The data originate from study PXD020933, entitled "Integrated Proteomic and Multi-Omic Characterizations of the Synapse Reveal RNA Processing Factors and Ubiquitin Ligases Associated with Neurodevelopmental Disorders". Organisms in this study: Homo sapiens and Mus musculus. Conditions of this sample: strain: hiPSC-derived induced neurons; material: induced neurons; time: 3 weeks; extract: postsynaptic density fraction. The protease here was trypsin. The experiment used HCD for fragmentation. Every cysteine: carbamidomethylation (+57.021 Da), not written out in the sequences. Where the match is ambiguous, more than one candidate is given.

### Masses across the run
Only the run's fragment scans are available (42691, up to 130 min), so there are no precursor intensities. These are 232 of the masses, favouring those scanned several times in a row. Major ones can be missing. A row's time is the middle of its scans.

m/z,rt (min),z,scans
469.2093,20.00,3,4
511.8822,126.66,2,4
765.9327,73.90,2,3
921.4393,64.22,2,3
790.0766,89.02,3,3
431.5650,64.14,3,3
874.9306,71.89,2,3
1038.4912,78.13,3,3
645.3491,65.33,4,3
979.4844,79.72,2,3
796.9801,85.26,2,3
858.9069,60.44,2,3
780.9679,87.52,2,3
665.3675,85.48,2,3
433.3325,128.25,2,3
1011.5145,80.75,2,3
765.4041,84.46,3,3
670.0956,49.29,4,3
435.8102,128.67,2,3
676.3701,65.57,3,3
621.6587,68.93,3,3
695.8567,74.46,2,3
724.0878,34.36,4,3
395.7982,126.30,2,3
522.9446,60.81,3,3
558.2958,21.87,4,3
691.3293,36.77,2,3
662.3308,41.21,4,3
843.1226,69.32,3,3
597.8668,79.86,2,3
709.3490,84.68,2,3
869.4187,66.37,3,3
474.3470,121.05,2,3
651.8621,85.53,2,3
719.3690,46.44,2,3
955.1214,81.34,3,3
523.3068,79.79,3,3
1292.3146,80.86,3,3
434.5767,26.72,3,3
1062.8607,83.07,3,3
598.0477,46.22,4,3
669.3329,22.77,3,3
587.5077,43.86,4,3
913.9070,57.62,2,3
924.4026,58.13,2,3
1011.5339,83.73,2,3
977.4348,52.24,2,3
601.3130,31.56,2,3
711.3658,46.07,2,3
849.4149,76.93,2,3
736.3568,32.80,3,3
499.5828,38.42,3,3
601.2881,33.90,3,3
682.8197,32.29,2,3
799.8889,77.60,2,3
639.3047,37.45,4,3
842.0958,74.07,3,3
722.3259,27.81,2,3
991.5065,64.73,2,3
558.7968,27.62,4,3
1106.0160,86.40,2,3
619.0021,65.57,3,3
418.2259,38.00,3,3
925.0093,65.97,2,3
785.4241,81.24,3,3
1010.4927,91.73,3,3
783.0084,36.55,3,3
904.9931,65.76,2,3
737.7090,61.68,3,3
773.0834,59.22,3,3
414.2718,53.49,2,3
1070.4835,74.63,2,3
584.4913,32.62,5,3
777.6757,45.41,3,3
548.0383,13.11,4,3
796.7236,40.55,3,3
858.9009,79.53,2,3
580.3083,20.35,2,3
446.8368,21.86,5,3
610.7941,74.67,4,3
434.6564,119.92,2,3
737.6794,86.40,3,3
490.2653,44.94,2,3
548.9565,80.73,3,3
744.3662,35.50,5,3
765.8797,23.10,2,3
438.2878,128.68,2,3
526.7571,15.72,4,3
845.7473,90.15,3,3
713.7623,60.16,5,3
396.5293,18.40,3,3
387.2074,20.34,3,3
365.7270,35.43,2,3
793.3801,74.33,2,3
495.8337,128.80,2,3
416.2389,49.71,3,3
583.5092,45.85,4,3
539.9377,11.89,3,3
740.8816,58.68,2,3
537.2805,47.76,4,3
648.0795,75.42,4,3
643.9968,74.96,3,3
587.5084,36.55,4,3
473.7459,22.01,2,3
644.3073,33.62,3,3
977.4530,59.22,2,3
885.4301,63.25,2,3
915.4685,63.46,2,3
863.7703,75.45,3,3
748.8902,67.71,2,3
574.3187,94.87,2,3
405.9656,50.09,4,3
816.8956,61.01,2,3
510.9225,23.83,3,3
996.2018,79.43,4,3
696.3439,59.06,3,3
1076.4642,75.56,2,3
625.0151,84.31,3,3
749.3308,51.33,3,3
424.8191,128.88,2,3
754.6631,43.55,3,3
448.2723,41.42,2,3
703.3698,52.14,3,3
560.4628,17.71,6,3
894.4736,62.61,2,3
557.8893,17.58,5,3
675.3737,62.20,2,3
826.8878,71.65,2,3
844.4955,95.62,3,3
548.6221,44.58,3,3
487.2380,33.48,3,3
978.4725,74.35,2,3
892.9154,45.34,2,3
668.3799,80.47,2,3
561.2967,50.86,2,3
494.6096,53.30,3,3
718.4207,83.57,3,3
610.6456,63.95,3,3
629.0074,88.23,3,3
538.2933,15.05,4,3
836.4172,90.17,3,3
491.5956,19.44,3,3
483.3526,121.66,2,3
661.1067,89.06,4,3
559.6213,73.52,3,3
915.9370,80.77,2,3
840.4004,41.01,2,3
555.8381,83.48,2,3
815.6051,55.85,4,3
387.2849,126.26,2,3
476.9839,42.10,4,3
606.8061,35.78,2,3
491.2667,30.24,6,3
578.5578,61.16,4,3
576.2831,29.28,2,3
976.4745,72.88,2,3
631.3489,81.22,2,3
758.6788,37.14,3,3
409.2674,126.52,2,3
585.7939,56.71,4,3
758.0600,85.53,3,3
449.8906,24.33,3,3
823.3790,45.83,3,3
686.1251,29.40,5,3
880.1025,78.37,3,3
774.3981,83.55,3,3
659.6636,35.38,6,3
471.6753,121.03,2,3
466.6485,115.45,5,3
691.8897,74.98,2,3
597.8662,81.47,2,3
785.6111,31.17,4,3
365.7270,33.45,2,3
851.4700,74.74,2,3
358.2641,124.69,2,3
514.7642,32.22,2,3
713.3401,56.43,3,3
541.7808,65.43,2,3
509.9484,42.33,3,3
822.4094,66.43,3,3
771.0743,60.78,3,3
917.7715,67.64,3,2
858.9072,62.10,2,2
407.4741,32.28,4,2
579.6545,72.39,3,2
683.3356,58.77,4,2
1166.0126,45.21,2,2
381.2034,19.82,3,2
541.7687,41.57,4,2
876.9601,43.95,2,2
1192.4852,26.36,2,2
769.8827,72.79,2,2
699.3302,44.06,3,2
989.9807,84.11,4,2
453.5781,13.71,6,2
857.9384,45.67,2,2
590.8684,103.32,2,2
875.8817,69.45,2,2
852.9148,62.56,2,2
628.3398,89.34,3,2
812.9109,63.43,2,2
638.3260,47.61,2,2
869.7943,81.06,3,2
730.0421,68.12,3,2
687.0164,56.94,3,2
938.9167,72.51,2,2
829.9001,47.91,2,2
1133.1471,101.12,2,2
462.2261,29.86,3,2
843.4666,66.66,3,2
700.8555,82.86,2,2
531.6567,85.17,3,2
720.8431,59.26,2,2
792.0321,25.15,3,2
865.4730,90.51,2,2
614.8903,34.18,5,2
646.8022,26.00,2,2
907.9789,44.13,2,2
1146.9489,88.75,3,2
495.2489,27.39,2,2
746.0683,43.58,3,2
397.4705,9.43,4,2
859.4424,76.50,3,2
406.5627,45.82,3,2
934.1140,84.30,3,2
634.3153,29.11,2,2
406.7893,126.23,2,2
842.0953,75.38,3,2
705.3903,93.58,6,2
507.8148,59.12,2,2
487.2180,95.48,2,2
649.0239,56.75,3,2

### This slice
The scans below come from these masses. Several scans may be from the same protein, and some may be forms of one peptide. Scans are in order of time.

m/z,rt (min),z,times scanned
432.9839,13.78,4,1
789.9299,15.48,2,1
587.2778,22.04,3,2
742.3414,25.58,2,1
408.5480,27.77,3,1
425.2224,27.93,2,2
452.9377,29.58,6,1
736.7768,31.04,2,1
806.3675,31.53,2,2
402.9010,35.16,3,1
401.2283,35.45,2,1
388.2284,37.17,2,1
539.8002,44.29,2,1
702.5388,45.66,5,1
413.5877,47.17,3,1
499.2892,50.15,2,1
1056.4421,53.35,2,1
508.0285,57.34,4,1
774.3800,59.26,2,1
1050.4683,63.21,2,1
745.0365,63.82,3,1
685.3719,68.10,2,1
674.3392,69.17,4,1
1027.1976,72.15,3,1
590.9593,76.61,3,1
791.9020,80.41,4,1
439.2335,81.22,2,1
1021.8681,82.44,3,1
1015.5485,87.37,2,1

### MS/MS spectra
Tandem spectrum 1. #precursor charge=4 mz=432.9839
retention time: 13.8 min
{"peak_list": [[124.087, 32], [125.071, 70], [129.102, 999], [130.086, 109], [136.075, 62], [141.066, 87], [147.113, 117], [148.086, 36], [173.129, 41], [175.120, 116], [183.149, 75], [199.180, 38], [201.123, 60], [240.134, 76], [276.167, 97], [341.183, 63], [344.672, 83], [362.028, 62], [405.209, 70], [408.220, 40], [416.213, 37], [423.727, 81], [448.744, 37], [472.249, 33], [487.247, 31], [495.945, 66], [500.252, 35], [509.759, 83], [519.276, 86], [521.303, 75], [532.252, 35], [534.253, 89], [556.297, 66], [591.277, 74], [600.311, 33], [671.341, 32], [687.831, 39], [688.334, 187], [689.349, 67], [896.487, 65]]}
Ranked matches: {"ILKGQLHHNPGEETR": "firm, 99%"}
Protein: Alkaline phosphatase, tissue-nonspecific isozyme (ALPL, P05186)
Fragment annotation:
- y1, 175.120
- a2, 199.180
- y2, 276.167
- y6++, 344.672
- y3, 405.209
- b9++, 521.303
- y4, 534.253
- y5, 591.277
- y12++, 687.831
- y6, 688.334

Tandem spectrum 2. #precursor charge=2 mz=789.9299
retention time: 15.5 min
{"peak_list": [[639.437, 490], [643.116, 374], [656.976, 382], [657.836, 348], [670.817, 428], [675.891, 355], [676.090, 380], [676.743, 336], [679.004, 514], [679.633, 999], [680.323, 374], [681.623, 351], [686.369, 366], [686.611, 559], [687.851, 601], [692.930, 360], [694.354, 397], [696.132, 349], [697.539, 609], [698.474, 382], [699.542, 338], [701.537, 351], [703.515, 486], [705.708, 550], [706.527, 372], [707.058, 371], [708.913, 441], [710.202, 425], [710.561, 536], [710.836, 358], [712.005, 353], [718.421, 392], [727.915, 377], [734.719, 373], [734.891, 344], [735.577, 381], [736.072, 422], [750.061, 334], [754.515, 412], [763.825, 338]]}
Ranked matches: no reliable match

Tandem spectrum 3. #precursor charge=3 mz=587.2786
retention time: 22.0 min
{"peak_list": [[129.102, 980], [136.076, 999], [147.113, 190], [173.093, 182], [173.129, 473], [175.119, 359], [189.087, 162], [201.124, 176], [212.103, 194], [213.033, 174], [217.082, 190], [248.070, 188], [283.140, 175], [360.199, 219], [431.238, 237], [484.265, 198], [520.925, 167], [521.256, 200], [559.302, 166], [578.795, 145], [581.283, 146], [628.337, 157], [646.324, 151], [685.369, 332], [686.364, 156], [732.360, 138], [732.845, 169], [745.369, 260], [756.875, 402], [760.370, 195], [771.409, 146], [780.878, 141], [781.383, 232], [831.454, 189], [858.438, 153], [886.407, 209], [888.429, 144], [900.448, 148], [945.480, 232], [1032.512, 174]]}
Ranked matches: {"SCPNAVEKEPCNLNK": "good, 90%"}
Protein: Thrombospondin type-1 domain-containing protein 7A (THSD7A, Q9UPZ6)
Fragment annotation:
- y1-H2O, 129.102
- y1, 147.113
- b2, 248.070
- y6, 745.369
- y13++, 756.875
- b8, 886.407
Another precursor seems to contribute: AGYSTDESSSSSLHATR (3+, m/z 585.93): y1 175.119, y4 484.265, y7 771.409, y8 858.438, y9 945.480, y10 1032.512

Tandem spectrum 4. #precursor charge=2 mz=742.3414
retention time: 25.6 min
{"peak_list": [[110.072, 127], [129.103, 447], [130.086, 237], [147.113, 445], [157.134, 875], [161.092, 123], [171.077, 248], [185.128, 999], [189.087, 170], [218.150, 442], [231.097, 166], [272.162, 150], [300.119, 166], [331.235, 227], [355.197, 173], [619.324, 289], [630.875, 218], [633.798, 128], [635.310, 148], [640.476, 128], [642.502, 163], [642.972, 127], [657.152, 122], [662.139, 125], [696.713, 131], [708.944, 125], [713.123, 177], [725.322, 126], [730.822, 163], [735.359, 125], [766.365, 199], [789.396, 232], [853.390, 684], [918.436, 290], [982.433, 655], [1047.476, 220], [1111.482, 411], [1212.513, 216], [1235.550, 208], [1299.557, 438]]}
Ranked matches: {"LASTEESM[Oxidation]CQLAK": "firm, 99%"}
Protein: Huntingtin-interacting protein 1 (HIP1, O00291)
Fragment annotation:
- y1-H2O, 129.103
- y1-NH3, 130.086
- y1, 147.113
- a2, 157.134
- internal-ST-CO, 161.092
- internal-ST-H2O, 171.077
- b2, 185.128
- internal-ST, 189.087
- y2, 218.150
- internal-TE, 231.097
- b3, 272.162
- y3, 331.235
- b4-H2O, 355.197
- y5, 619.324
- y6, 766.365
- y7-CH4SO, 789.396
- y7, 853.390
- y8-CH4SO, 918.436
- y8, 982.433
- y9-CH4SO, 1047.476
- y9, 1111.482
- y10, 1212.513
- y11-CH4SO, 1235.550
- y11, 1299.557

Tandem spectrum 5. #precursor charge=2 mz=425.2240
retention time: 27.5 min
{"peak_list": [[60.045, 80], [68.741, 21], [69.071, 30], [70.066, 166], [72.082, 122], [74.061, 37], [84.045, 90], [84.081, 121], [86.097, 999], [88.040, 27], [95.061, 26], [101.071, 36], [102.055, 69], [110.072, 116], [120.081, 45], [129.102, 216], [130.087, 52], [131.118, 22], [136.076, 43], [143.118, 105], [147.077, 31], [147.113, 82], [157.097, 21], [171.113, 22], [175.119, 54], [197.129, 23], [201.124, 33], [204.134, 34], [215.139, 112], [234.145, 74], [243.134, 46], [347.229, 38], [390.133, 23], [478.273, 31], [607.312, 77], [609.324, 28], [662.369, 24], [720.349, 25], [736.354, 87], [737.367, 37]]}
Ranked matches: {"IEEMLSK": "firm, 99%"}
Protein: Huntingtin-interacting protein 1 (HIP1, O00291)
Fragment annotation:
- S immonium, 60.045
- E-H2O immonium, 84.045
- K-NH3 immonium, 84.081
- L/I immonium, 86.097
- E immonium, 102.055
- y1-H2O, 129.102
- y1-NH3, 130.087
- y1, 147.113
- internal-LS, 201.124
- a2, 215.139
- y2, 234.145
- b2, 243.134
- y3, 347.229
- internal-EEM, 390.133
- y4, 478.273
- y5, 607.312
- y6, 736.354

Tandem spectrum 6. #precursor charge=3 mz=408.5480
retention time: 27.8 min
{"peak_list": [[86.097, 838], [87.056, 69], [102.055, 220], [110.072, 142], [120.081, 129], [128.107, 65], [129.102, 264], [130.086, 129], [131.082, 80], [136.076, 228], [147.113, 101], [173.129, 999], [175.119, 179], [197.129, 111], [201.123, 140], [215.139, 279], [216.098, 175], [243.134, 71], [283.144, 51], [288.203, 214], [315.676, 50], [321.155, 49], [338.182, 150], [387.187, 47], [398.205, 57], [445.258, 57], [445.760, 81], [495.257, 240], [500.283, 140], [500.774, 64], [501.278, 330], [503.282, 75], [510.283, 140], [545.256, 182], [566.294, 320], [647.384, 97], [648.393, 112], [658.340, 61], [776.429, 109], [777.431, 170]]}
Ranked matches: {"KASEEEYVIR": "good, 90%"}
Protein: Rho guanine nucleotide exchange factor 6 (Arhgef6, Q8K4I3, Mus musculus)
Fragment annotation:
- L/I immonium, 86.097
- E immonium, 102.055
- Y immonium, 136.076
- y1, 175.119
- y2, 288.203
- b4-H2O, 398.205
- b5, 545.256

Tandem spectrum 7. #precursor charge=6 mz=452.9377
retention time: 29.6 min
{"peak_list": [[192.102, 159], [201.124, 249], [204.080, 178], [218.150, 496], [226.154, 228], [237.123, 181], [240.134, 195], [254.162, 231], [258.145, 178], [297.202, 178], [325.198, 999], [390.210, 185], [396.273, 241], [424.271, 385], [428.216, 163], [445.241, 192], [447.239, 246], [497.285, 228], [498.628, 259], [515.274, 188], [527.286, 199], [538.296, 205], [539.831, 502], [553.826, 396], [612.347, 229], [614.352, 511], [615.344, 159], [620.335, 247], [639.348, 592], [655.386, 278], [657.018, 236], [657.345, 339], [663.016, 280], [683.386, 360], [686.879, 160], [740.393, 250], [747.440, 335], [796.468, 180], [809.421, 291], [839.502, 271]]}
Ranked matches: {"RPAVASARPSILPSKDVKPKPIADAK": "good, 90%"}
Protein: Microtubule-associated protein 4 (MAP4, P27816)
Fragment annotation:
- y2-NH3, 201.124
- y2, 218.150
- internal-KP, 226.154
- internal-VAS-H2O, 240.134
- b2, 254.162
- internal-VAS, 258.145
- a3, 297.202
- b3, 325.198
- a4, 396.273
- b4, 424.271
- internal-PSKD, 428.216
- b10++, 497.285
- y14+++, 498.628
- internal-PSKDV, 527.286
- b11++, 553.826
- y6, 614.352
- y14++, 747.440
- y8, 839.502

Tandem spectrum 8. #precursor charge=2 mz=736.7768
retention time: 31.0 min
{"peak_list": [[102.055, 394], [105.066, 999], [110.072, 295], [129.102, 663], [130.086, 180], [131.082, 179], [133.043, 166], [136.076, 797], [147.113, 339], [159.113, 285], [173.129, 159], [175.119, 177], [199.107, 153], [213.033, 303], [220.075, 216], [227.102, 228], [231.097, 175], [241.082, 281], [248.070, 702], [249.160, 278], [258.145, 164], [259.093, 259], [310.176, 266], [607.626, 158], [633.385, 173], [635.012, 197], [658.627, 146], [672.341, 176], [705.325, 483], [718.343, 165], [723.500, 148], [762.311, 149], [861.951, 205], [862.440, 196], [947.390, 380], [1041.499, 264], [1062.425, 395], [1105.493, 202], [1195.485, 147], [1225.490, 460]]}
Ranked matches: {"SCYDGQCYEYK": "firm, 99%"}
Protein: Thrombospondin type-1 domain-containing protein 7A (THSD7A, Q9UPZ6)
Fragment annotation:
- E immonium, 102.055
- y1-H2O, 129.102
- y1-NH3, 130.086
- C(cam) immonium, 133.043
- Y immonium, 136.076
- y1, 147.113
- a2, 220.075
- b2, 248.070
- y2, 310.176
- y5, 762.311
- y7, 947.390
- y8, 1062.425
- y9, 1225.490

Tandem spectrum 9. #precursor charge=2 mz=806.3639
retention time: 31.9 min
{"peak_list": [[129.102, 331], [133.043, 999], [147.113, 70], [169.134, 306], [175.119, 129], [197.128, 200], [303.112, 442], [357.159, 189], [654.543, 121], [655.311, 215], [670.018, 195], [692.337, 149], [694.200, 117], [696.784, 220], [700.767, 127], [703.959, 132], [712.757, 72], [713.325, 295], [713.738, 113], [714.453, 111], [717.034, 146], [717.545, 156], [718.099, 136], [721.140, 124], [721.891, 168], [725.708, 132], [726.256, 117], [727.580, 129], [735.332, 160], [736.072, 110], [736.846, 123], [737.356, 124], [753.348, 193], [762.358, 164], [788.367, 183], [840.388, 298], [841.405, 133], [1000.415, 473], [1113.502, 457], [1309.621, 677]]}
Ranked matches: {"AACPVLCSGNGQYSK": "good, 90%"}
Protein: Teneurin-3 (TENM3, Q9P273) (or a close relative)
Fragment annotation:
- y1-H2O, 129.102
- C(cam) immonium, 133.043
- y1, 147.113
- b3, 303.112
- internal-CPV, 357.159
- y12++, 655.311
- y13++, 735.332
- y7, 753.348
- y8, 840.388
- y9, 1000.415
- y10, 1113.502
- y12, 1309.621

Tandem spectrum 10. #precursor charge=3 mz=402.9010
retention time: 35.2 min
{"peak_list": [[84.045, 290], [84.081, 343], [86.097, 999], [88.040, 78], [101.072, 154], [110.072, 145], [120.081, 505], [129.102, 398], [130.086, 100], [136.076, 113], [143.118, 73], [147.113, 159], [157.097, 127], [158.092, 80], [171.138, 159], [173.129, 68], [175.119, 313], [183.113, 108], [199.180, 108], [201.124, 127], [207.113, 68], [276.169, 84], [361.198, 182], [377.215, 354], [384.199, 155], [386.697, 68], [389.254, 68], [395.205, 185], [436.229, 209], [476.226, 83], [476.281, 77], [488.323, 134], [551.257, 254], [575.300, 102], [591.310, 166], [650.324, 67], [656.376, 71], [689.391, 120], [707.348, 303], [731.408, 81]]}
Ranked matches: {"KLFVQDVTTR": "firm, 99%"}
Protein: Kinesin heavy chain isoform 5A (KIF5A, Q12840)
Fragment annotation:
- Q-NH3 immonium, 84.045
- K-NH3 immonium, 84.081
- L/I immonium, 86.097
- D immonium, 88.040
- Q immonium, 101.072
- F immonium, 120.081
- y1-NH3, 158.092
- y1, 175.119
- y2, 276.169
- y3, 377.215
- b3, 389.254
- y4, 476.281
- b4, 488.323
- y5, 591.310
- b6, 731.408

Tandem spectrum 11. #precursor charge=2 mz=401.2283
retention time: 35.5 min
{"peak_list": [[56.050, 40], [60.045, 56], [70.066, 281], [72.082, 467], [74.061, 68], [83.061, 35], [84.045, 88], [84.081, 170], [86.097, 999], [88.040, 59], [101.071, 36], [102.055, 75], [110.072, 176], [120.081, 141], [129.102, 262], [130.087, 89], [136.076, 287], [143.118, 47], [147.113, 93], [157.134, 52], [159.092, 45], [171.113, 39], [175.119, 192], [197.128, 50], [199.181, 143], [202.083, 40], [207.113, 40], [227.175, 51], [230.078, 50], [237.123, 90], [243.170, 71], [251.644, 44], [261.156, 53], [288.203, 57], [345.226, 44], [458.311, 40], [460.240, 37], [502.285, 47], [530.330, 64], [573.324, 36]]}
Ranked matches: {"LDDLGLR": "fair, 80%"}
Fragment annotation:
- L/I immonium, 86.097
- D immonium, 88.040
- y1, 175.119
- y2, 288.203
- y3, 345.226
- y4, 458.311
- y5, 573.324

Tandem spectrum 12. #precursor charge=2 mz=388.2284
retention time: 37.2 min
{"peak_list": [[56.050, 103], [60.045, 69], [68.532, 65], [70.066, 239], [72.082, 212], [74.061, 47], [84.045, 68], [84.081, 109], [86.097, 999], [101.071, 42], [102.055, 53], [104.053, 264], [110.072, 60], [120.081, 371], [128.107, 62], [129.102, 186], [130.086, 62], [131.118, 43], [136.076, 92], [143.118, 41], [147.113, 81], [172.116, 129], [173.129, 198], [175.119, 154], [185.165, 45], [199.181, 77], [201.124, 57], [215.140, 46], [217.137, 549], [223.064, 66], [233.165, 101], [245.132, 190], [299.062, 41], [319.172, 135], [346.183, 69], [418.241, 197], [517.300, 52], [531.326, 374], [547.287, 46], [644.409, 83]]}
Ranked matches: {"MLLVGSR": "firm, 99%"}
Protein: Huntingtin-interacting protein 1 (HIP1, O00291)
Fragment annotation:
- S immonium, 60.045
- V immonium, 72.082
- L/I immonium, 86.097
- M immonium, 104.053
- y1, 175.119
- a2, 217.137
- b2, 245.132
- y3, 319.172
- y4, 418.241
- y5, 531.326
- y6, 644.409

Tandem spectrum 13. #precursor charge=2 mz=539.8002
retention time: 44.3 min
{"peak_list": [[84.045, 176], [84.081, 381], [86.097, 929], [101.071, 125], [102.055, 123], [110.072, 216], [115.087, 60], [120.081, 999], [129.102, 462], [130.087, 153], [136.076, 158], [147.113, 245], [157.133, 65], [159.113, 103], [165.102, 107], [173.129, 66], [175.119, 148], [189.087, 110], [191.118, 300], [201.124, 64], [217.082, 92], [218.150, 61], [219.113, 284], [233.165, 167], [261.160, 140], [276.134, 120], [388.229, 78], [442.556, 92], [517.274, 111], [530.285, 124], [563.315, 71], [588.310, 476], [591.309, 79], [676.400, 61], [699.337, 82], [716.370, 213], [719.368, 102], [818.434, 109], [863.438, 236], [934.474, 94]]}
Relative to scan 10, the neutral mass is about 128.10 Da lighter. Shared peaks include scan 10's y1 and y5. Shifted by that mass: that scan's b3 to 261.160 (b2 here).
Ranked matches: {"LFVQDVTTR": "firm, 99%"}
Protein: Kinesin heavy chain isoform 5A (KIF5A, Q12840)
Fragment annotation:
- Q-NH3 immonium, 84.045
- L/I immonium, 86.097
- Q immonium, 101.071
- F immonium, 120.081
- y1, 175.119
- a2, 233.165
- b2, 261.160
- y5, 591.309
- y6, 719.368
- y7, 818.434

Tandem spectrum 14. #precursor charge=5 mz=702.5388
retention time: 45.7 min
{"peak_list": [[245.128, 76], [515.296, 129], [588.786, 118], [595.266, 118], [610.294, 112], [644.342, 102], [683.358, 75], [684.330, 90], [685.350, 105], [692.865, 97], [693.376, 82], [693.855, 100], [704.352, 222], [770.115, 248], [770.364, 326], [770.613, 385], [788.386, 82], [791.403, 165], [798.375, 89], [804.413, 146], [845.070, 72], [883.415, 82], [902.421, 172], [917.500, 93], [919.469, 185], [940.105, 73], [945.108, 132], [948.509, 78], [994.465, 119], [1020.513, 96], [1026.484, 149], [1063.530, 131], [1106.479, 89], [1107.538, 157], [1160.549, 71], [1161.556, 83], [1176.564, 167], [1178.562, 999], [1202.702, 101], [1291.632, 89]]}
Ranked matches: {"TVTQPFQGDGRPCPSLMDQSKPCPVKPCYR selected as M+2": "good, 90%"}
Protein: Thrombospondin type-1 domain-containing protein 7A (THSD7A, Q9UPZ6)
Fragment annotation:
- y9++, 588.786
- y4, 595.266
- y21+++, 845.070
- y14++, 883.415
- y23+++, 902.421
- y7, 919.469
- y24+++, 945.108
- b18++, 994.465
- y26+++, 1026.484
- y19++, 1160.549
- y9, 1176.564

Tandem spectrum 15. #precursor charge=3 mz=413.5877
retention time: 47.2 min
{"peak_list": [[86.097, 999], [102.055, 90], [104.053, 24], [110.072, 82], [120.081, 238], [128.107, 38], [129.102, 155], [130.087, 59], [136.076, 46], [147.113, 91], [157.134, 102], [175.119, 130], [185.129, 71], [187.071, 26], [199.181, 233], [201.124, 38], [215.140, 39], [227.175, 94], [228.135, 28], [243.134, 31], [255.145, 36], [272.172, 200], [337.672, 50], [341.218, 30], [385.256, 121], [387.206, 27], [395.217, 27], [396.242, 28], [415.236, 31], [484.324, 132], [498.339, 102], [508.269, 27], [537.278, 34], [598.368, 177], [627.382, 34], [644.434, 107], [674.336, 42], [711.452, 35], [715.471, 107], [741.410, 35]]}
Ranked matches: {"IKAIGEELLPR": "firm, 98%"}
Protein: Huntingtin-interacting protein 1 (HIP1, O00291)
Fragment annotation:
- L/I immonium, 86.097
- E immonium, 102.055
- internal-AI-CO, 157.134
- y1, 175.119
- internal-AI, 185.129
- internal-GE, 187.071
- internal-LL-CO, 199.181
- internal-EL-CO, 215.140
- internal-LL, 227.175
- internal-EL, 243.134
- y2-NH3, 255.145
- y2, 272.172
- y3, 385.256
- y4, 498.339
- y5, 627.382
- b7, 741.410

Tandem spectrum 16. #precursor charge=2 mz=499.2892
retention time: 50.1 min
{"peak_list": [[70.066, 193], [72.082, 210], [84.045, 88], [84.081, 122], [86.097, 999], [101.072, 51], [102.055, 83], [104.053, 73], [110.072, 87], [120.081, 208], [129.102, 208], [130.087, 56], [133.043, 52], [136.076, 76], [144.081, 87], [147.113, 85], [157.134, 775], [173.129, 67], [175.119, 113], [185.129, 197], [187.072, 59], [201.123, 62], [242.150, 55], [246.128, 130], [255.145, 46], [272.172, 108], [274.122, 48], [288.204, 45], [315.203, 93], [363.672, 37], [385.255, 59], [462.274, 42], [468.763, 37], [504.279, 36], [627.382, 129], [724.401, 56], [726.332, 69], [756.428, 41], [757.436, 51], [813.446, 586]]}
Against scan 15, this peptide measures about 241.18 Da lighter. The peaks in common include that scan's y1, y2, y3 and y5.
Ranked matches: {"AIGEELLPR": "firm, 99%"}
Protein: Huntingtin-interacting protein 1 (HIP1, O00291)
Fragment annotation:
- P immonium, 70.066
- E-H2O immonium, 84.045
- L/I immonium, 86.097
- E immonium, 102.055
- a2, 157.134
- y1, 175.119
- b2, 185.129
- internal-GE, 187.072
- b3, 242.150
- y2-NH3, 255.145
- y2, 272.172
- y3, 385.255
- y5, 627.382
- y6, 756.428
- y7, 813.446

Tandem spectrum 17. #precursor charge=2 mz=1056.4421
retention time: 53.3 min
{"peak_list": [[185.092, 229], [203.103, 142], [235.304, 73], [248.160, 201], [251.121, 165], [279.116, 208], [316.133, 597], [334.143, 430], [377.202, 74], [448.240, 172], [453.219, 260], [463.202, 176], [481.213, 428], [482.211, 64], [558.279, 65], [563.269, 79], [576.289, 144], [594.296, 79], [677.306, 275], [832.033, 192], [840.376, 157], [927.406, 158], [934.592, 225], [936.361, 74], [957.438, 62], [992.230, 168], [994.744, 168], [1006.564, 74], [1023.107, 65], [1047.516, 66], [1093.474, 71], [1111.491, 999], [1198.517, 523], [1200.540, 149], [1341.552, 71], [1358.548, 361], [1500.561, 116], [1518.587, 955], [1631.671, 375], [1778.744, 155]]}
Ranked matches: {"TTMFICCSPSSYNDAETK": "firm, 99%"}
Protein: Kinesin heavy chain isoform 5A (KIF5A, Q12840)
Fragment annotation:
- b2-H2O, 185.092
- b2, 203.103
- y2, 248.160
- internal-MF-CO, 251.121
- internal-MF, 279.116
- b3-H2O, 316.133
- b3, 334.143
- y3, 377.202
- y4, 448.240
- a4, 453.219
- b4-H2O, 463.202
- b4, 481.213
- y5, 563.269
- b5-H2O, 576.289
- b5, 594.296
- y6, 677.306
- y7, 840.376
- y8, 927.406
- y10-H2O, 1093.474
- y10, 1111.491
- y11, 1198.517
- y12, 1358.548
- y13-H2O, 1500.561
- y13, 1518.587
- y14, 1631.671
- y15, 1778.744

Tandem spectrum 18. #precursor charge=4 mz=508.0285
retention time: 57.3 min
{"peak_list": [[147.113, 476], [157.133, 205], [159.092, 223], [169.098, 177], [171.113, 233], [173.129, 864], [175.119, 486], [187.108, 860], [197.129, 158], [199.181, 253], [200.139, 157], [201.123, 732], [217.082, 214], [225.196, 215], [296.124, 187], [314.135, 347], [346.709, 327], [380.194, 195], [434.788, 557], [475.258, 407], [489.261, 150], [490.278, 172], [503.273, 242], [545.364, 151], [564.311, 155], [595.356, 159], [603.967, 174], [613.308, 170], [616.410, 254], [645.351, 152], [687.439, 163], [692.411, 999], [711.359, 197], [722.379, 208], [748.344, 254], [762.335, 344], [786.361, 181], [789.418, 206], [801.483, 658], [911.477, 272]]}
Ranked matches: {"SIFHQLANLPTDPPTIHK": "good, 90%"}
Protein: Protein HID1 (HID1, Q8IV36)
Fragment annotation:
- y1, 147.113
- a2, 173.129
- b2, 201.123
- internal-PTD-H2O, 296.124
- internal-PTD, 314.135
- y6++, 346.709
- y9++, 503.273
- y5, 595.356
- b5, 613.308
- y6, 692.411
- b8, 911.477

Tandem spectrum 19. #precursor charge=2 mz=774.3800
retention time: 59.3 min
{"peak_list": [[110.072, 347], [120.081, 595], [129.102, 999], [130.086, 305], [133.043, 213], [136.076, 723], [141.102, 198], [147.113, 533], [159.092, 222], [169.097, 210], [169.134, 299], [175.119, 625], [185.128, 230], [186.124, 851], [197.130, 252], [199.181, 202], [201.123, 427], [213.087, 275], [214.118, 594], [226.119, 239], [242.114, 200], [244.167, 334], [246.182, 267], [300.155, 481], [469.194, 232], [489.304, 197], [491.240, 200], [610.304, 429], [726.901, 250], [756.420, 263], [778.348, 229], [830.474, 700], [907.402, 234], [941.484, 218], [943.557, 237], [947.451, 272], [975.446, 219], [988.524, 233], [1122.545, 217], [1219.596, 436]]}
Ranked matches: {"NVDPPVWYDTDVK": "good, 90%"}
Protein: Protein HID1 (HID1, Q8IV36)
Fragment annotation:
- y1-H2O, 129.102
- y1-NH3, 130.086
- Y immonium, 136.076
- y1, 147.113
- W immonium, 159.092
- a2, 186.124
- b2, 214.118
- y2, 246.182
- y10++, 610.304
- y9, 1122.545
- y10, 1219.596

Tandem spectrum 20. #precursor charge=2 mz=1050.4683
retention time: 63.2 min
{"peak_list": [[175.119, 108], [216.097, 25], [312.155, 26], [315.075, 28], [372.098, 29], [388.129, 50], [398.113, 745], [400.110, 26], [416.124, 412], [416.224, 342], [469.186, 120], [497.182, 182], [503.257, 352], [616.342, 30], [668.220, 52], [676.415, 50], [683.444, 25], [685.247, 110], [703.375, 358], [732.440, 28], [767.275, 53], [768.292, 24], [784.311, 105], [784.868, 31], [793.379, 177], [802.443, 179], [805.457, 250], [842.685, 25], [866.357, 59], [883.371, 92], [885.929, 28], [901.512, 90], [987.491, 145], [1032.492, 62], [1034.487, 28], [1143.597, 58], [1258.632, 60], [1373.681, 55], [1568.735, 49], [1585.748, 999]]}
Ranked matches: {"CGN[Ammonia-loss]TVPDDDNQVVSLSPGSR": "fair, 75%"}
Protein: Laminin subunit beta-1 (Lamb1, P02469, Mus musculus), if the peptide is right
Fragment annotation:
- y1, 175.119
- internal-VPD, 312.155
- b3, 315.075
- a4, 388.129
- b4-H2O, 398.113
- b4, 416.124
- y4, 416.224
- b5-H2O, 497.182
- y5, 503.257
- y6, 616.342
- internal-PDDDNQ, 685.247
- y7, 703.375
- y15-NH3++, 784.868
- y15++, 793.379
- y8, 802.443
- y9, 901.512
- y12, 1258.632
- y13, 1373.681
- y15-NH3, 1568.735
- y15, 1585.748

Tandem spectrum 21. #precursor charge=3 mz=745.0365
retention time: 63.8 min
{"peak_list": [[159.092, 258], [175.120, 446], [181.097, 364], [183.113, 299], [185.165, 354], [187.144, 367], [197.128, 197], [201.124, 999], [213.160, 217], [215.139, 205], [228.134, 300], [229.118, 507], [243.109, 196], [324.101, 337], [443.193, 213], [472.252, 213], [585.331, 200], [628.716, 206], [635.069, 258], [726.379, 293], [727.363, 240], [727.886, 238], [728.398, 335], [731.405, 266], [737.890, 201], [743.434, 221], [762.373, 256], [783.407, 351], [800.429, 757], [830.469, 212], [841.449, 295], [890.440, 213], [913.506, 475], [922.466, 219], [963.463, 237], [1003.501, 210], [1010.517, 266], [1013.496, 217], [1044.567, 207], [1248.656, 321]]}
Ranked matches: {"EVYCVQANENLLSQLSTHK": "good, 90%"}
Protein: Thrombospondin type-1 domain-containing protein 7A (THSD7A, Q9UPZ6)
Fragment annotation:
- a2, 201.124
- b2, 229.118
- y4, 472.252
- y5, 585.331
- y13++, 727.886
- y7-NH3, 783.407
- y7, 800.429
- y15++, 841.449
- y8, 913.506

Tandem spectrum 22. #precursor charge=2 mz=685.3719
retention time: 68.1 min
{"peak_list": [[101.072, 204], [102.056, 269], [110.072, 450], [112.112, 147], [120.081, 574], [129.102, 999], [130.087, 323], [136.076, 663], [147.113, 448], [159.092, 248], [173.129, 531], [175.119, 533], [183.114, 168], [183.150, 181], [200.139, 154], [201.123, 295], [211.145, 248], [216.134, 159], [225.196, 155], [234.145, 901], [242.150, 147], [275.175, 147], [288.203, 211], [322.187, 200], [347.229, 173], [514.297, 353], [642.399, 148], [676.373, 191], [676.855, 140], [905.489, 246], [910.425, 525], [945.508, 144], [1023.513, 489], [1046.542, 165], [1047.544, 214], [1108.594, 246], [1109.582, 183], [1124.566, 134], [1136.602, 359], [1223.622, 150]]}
Ranked matches: {"[Gln->pyro-Glu]-QDLDRGLELISK": "good, 90%"}
Protein: Mitochondrial import receptor subunit TOM70 (TOMM70, O94826)
Fragment annotation:
- Q immonium, 101.072
- E immonium, 102.056
- y1-H2O, 129.102
- y1-NH3, 130.087
- y1, 147.113
- y2-H2O, 216.134
- y2, 234.145
- y3, 347.229
- prec-NH3++, 676.855
- b8, 910.425
- b9, 1023.513
- a10, 1108.594
- b10, 1136.602
- b11, 1223.622

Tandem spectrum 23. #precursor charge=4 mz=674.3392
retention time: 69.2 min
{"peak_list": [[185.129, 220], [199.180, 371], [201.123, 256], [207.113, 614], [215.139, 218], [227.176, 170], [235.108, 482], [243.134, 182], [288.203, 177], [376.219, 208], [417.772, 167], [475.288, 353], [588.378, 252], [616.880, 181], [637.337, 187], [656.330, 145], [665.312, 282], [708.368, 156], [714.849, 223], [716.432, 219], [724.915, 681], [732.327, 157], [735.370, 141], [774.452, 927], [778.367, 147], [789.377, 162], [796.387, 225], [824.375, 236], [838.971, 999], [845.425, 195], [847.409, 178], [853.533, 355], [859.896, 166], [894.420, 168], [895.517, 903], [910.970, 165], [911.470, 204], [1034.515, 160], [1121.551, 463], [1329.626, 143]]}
Ranked matches: {"GKFEELM[Oxidation]VCSHEIAASTAQLVAASK selected as M+1": "good, 90%"}
Protein: Huntingtin-interacting protein 1 (HIP1, O00291)
Fragment annotation:
- y4, 376.219
- y5, 475.288
- y6, 588.378
- y7, 716.432
- b12++, 732.327
- b14++, 824.375
- b15++, 859.896
- b16-H2O++, 894.420

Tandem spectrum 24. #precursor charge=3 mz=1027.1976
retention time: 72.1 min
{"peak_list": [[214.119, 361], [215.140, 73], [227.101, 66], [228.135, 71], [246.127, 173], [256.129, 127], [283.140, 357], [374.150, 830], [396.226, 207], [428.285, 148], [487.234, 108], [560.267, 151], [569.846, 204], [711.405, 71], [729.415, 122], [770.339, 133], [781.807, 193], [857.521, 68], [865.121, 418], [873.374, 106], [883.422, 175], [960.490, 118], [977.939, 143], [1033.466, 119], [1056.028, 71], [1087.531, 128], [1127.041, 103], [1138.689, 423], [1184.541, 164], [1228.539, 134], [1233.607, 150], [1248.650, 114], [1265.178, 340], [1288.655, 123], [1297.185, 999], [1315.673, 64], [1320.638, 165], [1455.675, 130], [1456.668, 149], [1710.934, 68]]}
Ranked matches: {"NVCLPPEM[Oxidation]EVALTEDQVPALKTEAPLAK": "good, 90%"}
Protein: Microtubule-associated protein 4 (MAP4, P27816)
Fragment annotation:
- b2, 214.119
- internal-LT, 215.140
- internal-PE, 227.101
- internal-QV, 228.135
- b3, 374.150
- internal-QVPA, 396.226
- y4, 428.285
- b4, 487.234
- y11++, 569.846
- y7-H2O, 711.405
- y7, 729.415
- y11, 1138.689
- y23++, 1248.650
- y24-CH4SO++, 1265.178
- y24-NH3++, 1288.655
- y24++, 1297.185
- y16, 1710.934

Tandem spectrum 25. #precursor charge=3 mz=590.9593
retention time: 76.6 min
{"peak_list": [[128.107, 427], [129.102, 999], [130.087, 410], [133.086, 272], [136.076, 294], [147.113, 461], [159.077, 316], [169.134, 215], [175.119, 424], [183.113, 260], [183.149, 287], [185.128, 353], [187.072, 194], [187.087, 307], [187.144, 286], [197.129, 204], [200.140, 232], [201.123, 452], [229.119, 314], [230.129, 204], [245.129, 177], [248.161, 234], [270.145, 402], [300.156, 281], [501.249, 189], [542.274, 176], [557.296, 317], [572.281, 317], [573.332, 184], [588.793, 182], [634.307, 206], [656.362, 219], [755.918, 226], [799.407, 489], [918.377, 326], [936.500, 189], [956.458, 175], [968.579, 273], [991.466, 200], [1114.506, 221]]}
Ranked matches: {"DAIFPIPVACDAPCPK": "good, 90%"}
Protein: Thrombospondin type-1 domain-containing protein 7A (THSD7A, Q9UPZ6)
Fragment annotation:
- y1-H2O, 129.102
- y1-NH3, 130.087
- y1, 147.113
- a2, 159.077
- b2, 187.072
- b3, 300.156
- y4, 501.249
- y5, 572.281
- y8, 918.377
- y10, 1114.506

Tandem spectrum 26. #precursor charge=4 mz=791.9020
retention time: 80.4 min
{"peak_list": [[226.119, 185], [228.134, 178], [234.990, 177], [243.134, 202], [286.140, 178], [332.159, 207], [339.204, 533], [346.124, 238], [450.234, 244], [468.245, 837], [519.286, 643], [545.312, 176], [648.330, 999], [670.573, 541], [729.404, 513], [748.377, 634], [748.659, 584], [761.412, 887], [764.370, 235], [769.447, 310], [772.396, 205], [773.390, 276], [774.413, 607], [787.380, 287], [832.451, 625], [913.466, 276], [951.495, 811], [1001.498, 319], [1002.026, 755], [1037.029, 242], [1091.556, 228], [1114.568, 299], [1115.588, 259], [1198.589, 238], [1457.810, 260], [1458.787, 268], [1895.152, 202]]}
Ranked matches: {"GLDIKQEELGDLVDKEM[Oxidation]AATSAAIETATAR selected as M+2": "fair, 80%", "GLDIKQEELGDLVDKEM[Oxidation]AATSAAIEAATTR selected as M+2": "speculative, 10%"}
Another sequence also explains some of the peaks.
Protein: Huntingtin-interacting protein 1 (HIP1, O00291), if the peptide is right
Fragment annotation, taking the likeliest candidate:
- b3, 286.140
- y5, 519.286
- y6, 648.330
- y7, 761.412
- y8, 832.451
- b8, 913.466
- y11, 1091.556
- b11, 1198.589

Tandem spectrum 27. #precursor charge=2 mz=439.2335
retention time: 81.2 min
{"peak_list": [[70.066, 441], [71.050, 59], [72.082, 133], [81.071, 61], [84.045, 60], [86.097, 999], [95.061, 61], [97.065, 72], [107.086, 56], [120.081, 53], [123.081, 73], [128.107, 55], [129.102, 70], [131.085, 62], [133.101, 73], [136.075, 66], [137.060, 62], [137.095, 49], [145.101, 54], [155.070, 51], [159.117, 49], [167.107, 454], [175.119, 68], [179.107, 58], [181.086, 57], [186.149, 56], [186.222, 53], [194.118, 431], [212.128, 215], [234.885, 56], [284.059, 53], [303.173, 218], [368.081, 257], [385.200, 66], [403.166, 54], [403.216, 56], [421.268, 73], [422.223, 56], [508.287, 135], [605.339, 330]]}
Ranked matches: unknown

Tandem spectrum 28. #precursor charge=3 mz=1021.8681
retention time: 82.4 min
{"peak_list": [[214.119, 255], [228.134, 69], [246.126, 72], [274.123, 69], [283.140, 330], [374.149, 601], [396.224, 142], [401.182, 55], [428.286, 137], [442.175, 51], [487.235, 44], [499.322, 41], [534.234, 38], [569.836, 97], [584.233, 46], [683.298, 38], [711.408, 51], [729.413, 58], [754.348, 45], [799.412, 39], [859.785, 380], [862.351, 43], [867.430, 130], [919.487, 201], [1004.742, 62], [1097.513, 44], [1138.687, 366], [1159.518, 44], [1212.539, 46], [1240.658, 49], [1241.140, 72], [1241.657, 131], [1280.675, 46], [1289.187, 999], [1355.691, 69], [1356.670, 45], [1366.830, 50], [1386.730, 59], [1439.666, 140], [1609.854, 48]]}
Compared with scan 24, this peptide measures about 15.99 Da lighter. Recurring here: that scan's b2, b3, b4, y4, y7, y11 and y11++. Shifted by that mass, divided by the ion's charge: scan 24's y23++ to 1240.658, y24++ to 1289.187.
Ranked matches: {"NVCLPPEMEVALTEDQVPALKTEAPLAK": "good, 90%"}
Protein: Microtubule-associated protein 4 (MAP4, P27816)
Fragment annotation:
- b2, 214.119
- internal-QV, 228.134
- internal-CL-CO, 246.126
- internal-CL, 274.123
- b3, 374.149
- internal-QVPA, 396.224
- y4, 428.286
- b4, 487.235
- y5, 499.322
- y11++, 569.836
- y7-H2O, 711.408
- y7, 729.413
- y11, 1138.687
- y23++, 1240.658
- y24-NH3++, 1280.675
- y24++, 1289.187
- y15, 1609.854

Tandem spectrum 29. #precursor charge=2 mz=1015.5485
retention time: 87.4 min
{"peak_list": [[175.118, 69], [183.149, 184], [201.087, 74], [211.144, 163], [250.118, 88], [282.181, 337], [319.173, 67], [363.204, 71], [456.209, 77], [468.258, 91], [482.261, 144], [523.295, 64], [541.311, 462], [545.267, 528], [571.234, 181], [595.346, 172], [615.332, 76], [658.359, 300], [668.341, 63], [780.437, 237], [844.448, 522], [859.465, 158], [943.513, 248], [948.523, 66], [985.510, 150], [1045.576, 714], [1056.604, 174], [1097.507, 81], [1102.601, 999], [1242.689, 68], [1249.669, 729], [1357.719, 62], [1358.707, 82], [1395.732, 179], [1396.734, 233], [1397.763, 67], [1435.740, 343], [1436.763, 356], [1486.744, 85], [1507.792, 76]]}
Ranked matches: {"AELPLAWFGPPAPAAPPTAR": "good, 90%"}
Protein: Transmembrane protein 132E (TMEM132E, Q6IEE7)
Fragment annotation:
- y1, 175.118
- internal-LP-CO, 183.149
- b2, 201.087
- internal-LP, 211.144
- internal-PLA, 282.181
- internal-PPAP, 363.204
- internal-PLAW, 468.258
- y11++, 523.295
- y5, 541.311
- b6, 595.346
- internal-PLAWF, 615.332
- y8, 780.437
- y10, 948.523
- b9, 985.510
- y11, 1045.576
- y12, 1102.601
- y13, 1249.669
- y14, 1435.740

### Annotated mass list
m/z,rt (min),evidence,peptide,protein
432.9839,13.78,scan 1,ILKGQLHHNPGEETR,ALPL
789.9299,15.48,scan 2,unassigned,-
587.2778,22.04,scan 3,SCPNAVEKEPCNLNK,THSD7A
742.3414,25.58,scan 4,LASTEESM[Oxidation]CQLAK,HIP1
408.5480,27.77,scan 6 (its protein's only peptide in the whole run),KASEEEYVIR,Arhgef6 (rests on one peptide)
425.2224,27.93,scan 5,IEEMLSK,HIP1
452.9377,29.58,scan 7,RPAVASARPSILPSKDVKPKPIADAK,MAP4
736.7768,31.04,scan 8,SCYDGQCYEYK,THSD7A
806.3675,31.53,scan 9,AACPVLCSGNGQYSK,TENM3 (or a close relative)
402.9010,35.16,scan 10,KLFVQDVTTR,KIF5A
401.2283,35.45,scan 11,LDDLGLR (uncertain),-
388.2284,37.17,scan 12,MLLVGSR,HIP1
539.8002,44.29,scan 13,LFVQDVTTR,KIF5A
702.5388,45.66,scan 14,TVTQPFQGDGRPCPSLMDQSKPCPVKPCYR selected as M+2,THSD7A
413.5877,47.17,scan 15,IKAIGEELLPR,HIP1
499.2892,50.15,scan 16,AIGEELLPR,HIP1
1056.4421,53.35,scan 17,TTMFICCSPSSYNDAETK,KIF5A
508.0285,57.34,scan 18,SIFHQLANLPTDPPTIHK,HID1
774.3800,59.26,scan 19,NVDPPVWYDTDVK,HID1
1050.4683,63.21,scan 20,CGN[Ammonia-loss]TVPDDDNQVVSLSPGSR (uncertain),"Lamb1, if the peptide is right"
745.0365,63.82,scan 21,EVYCVQANENLLSQLSTHK,THSD7A
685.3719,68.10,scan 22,[Gln->pyro-Glu]-QDLDRGLELISK,TOMM70
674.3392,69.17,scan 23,GKFEELM[Oxidation]VCSHEIAASTAQLVAASK selected as M+1,HIP1
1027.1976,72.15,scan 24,NVCLPPEM[Oxidation]EVALTEDQVPALKTEAPLAK,MAP4
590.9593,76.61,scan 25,DAIFPIPVACDAPCPK,THSD7A
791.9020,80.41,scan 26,GLDIKQEELGDLVDKEM[Oxidation]AATSAAIETATAR selected as M+2 (uncertain),"HIP1, if the peptide is right"
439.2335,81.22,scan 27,unassigned,-
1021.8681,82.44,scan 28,NVCLPPEMEVALTEDQVPALKTEAPLAK,MAP4
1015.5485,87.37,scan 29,AELPLAWFGPPAPAAPPTAR,TMEM132E

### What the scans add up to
- Scans 3, 8, 14, 21 and 25: 5 peptides of Thrombospondin type-1 domain-containing protein 7A (THSD7A, Q9UPZ6). These scans cover residues 463-481, 618-633, 1203-1217, 1313-1342 and 1468-1478 of its 1657 residues.
- Scans 4, 5, 12, 15, 16 and 23: 6 peptides of Huntingtin-interacting protein 1 (HIP1, O00291). These scans cover residues 605-617, 622-628, 760-770, 801-807 and 898-922 of its 1037 residues. Scan 26 may belong here too.
- Scans 7, 24 and 28: 2 peptides of Microtubule-associated protein 4 (MAP4, P27816). These scans cover residues 533-560 and 755-780 of its 1152 residues.
- Scans 10, 13 and 17: 3 peptides of Kinesin heavy chain isoform 5A (KIF5A, Q12840). These scans cover residues 298-315 and 799-808 of its 1032 residues.
- Scans 18 and 19: 2 peptides of Protein HID1 (HID1, Q8IV36). These scans cover residues 559-576 and 769-781 of its 788 residues.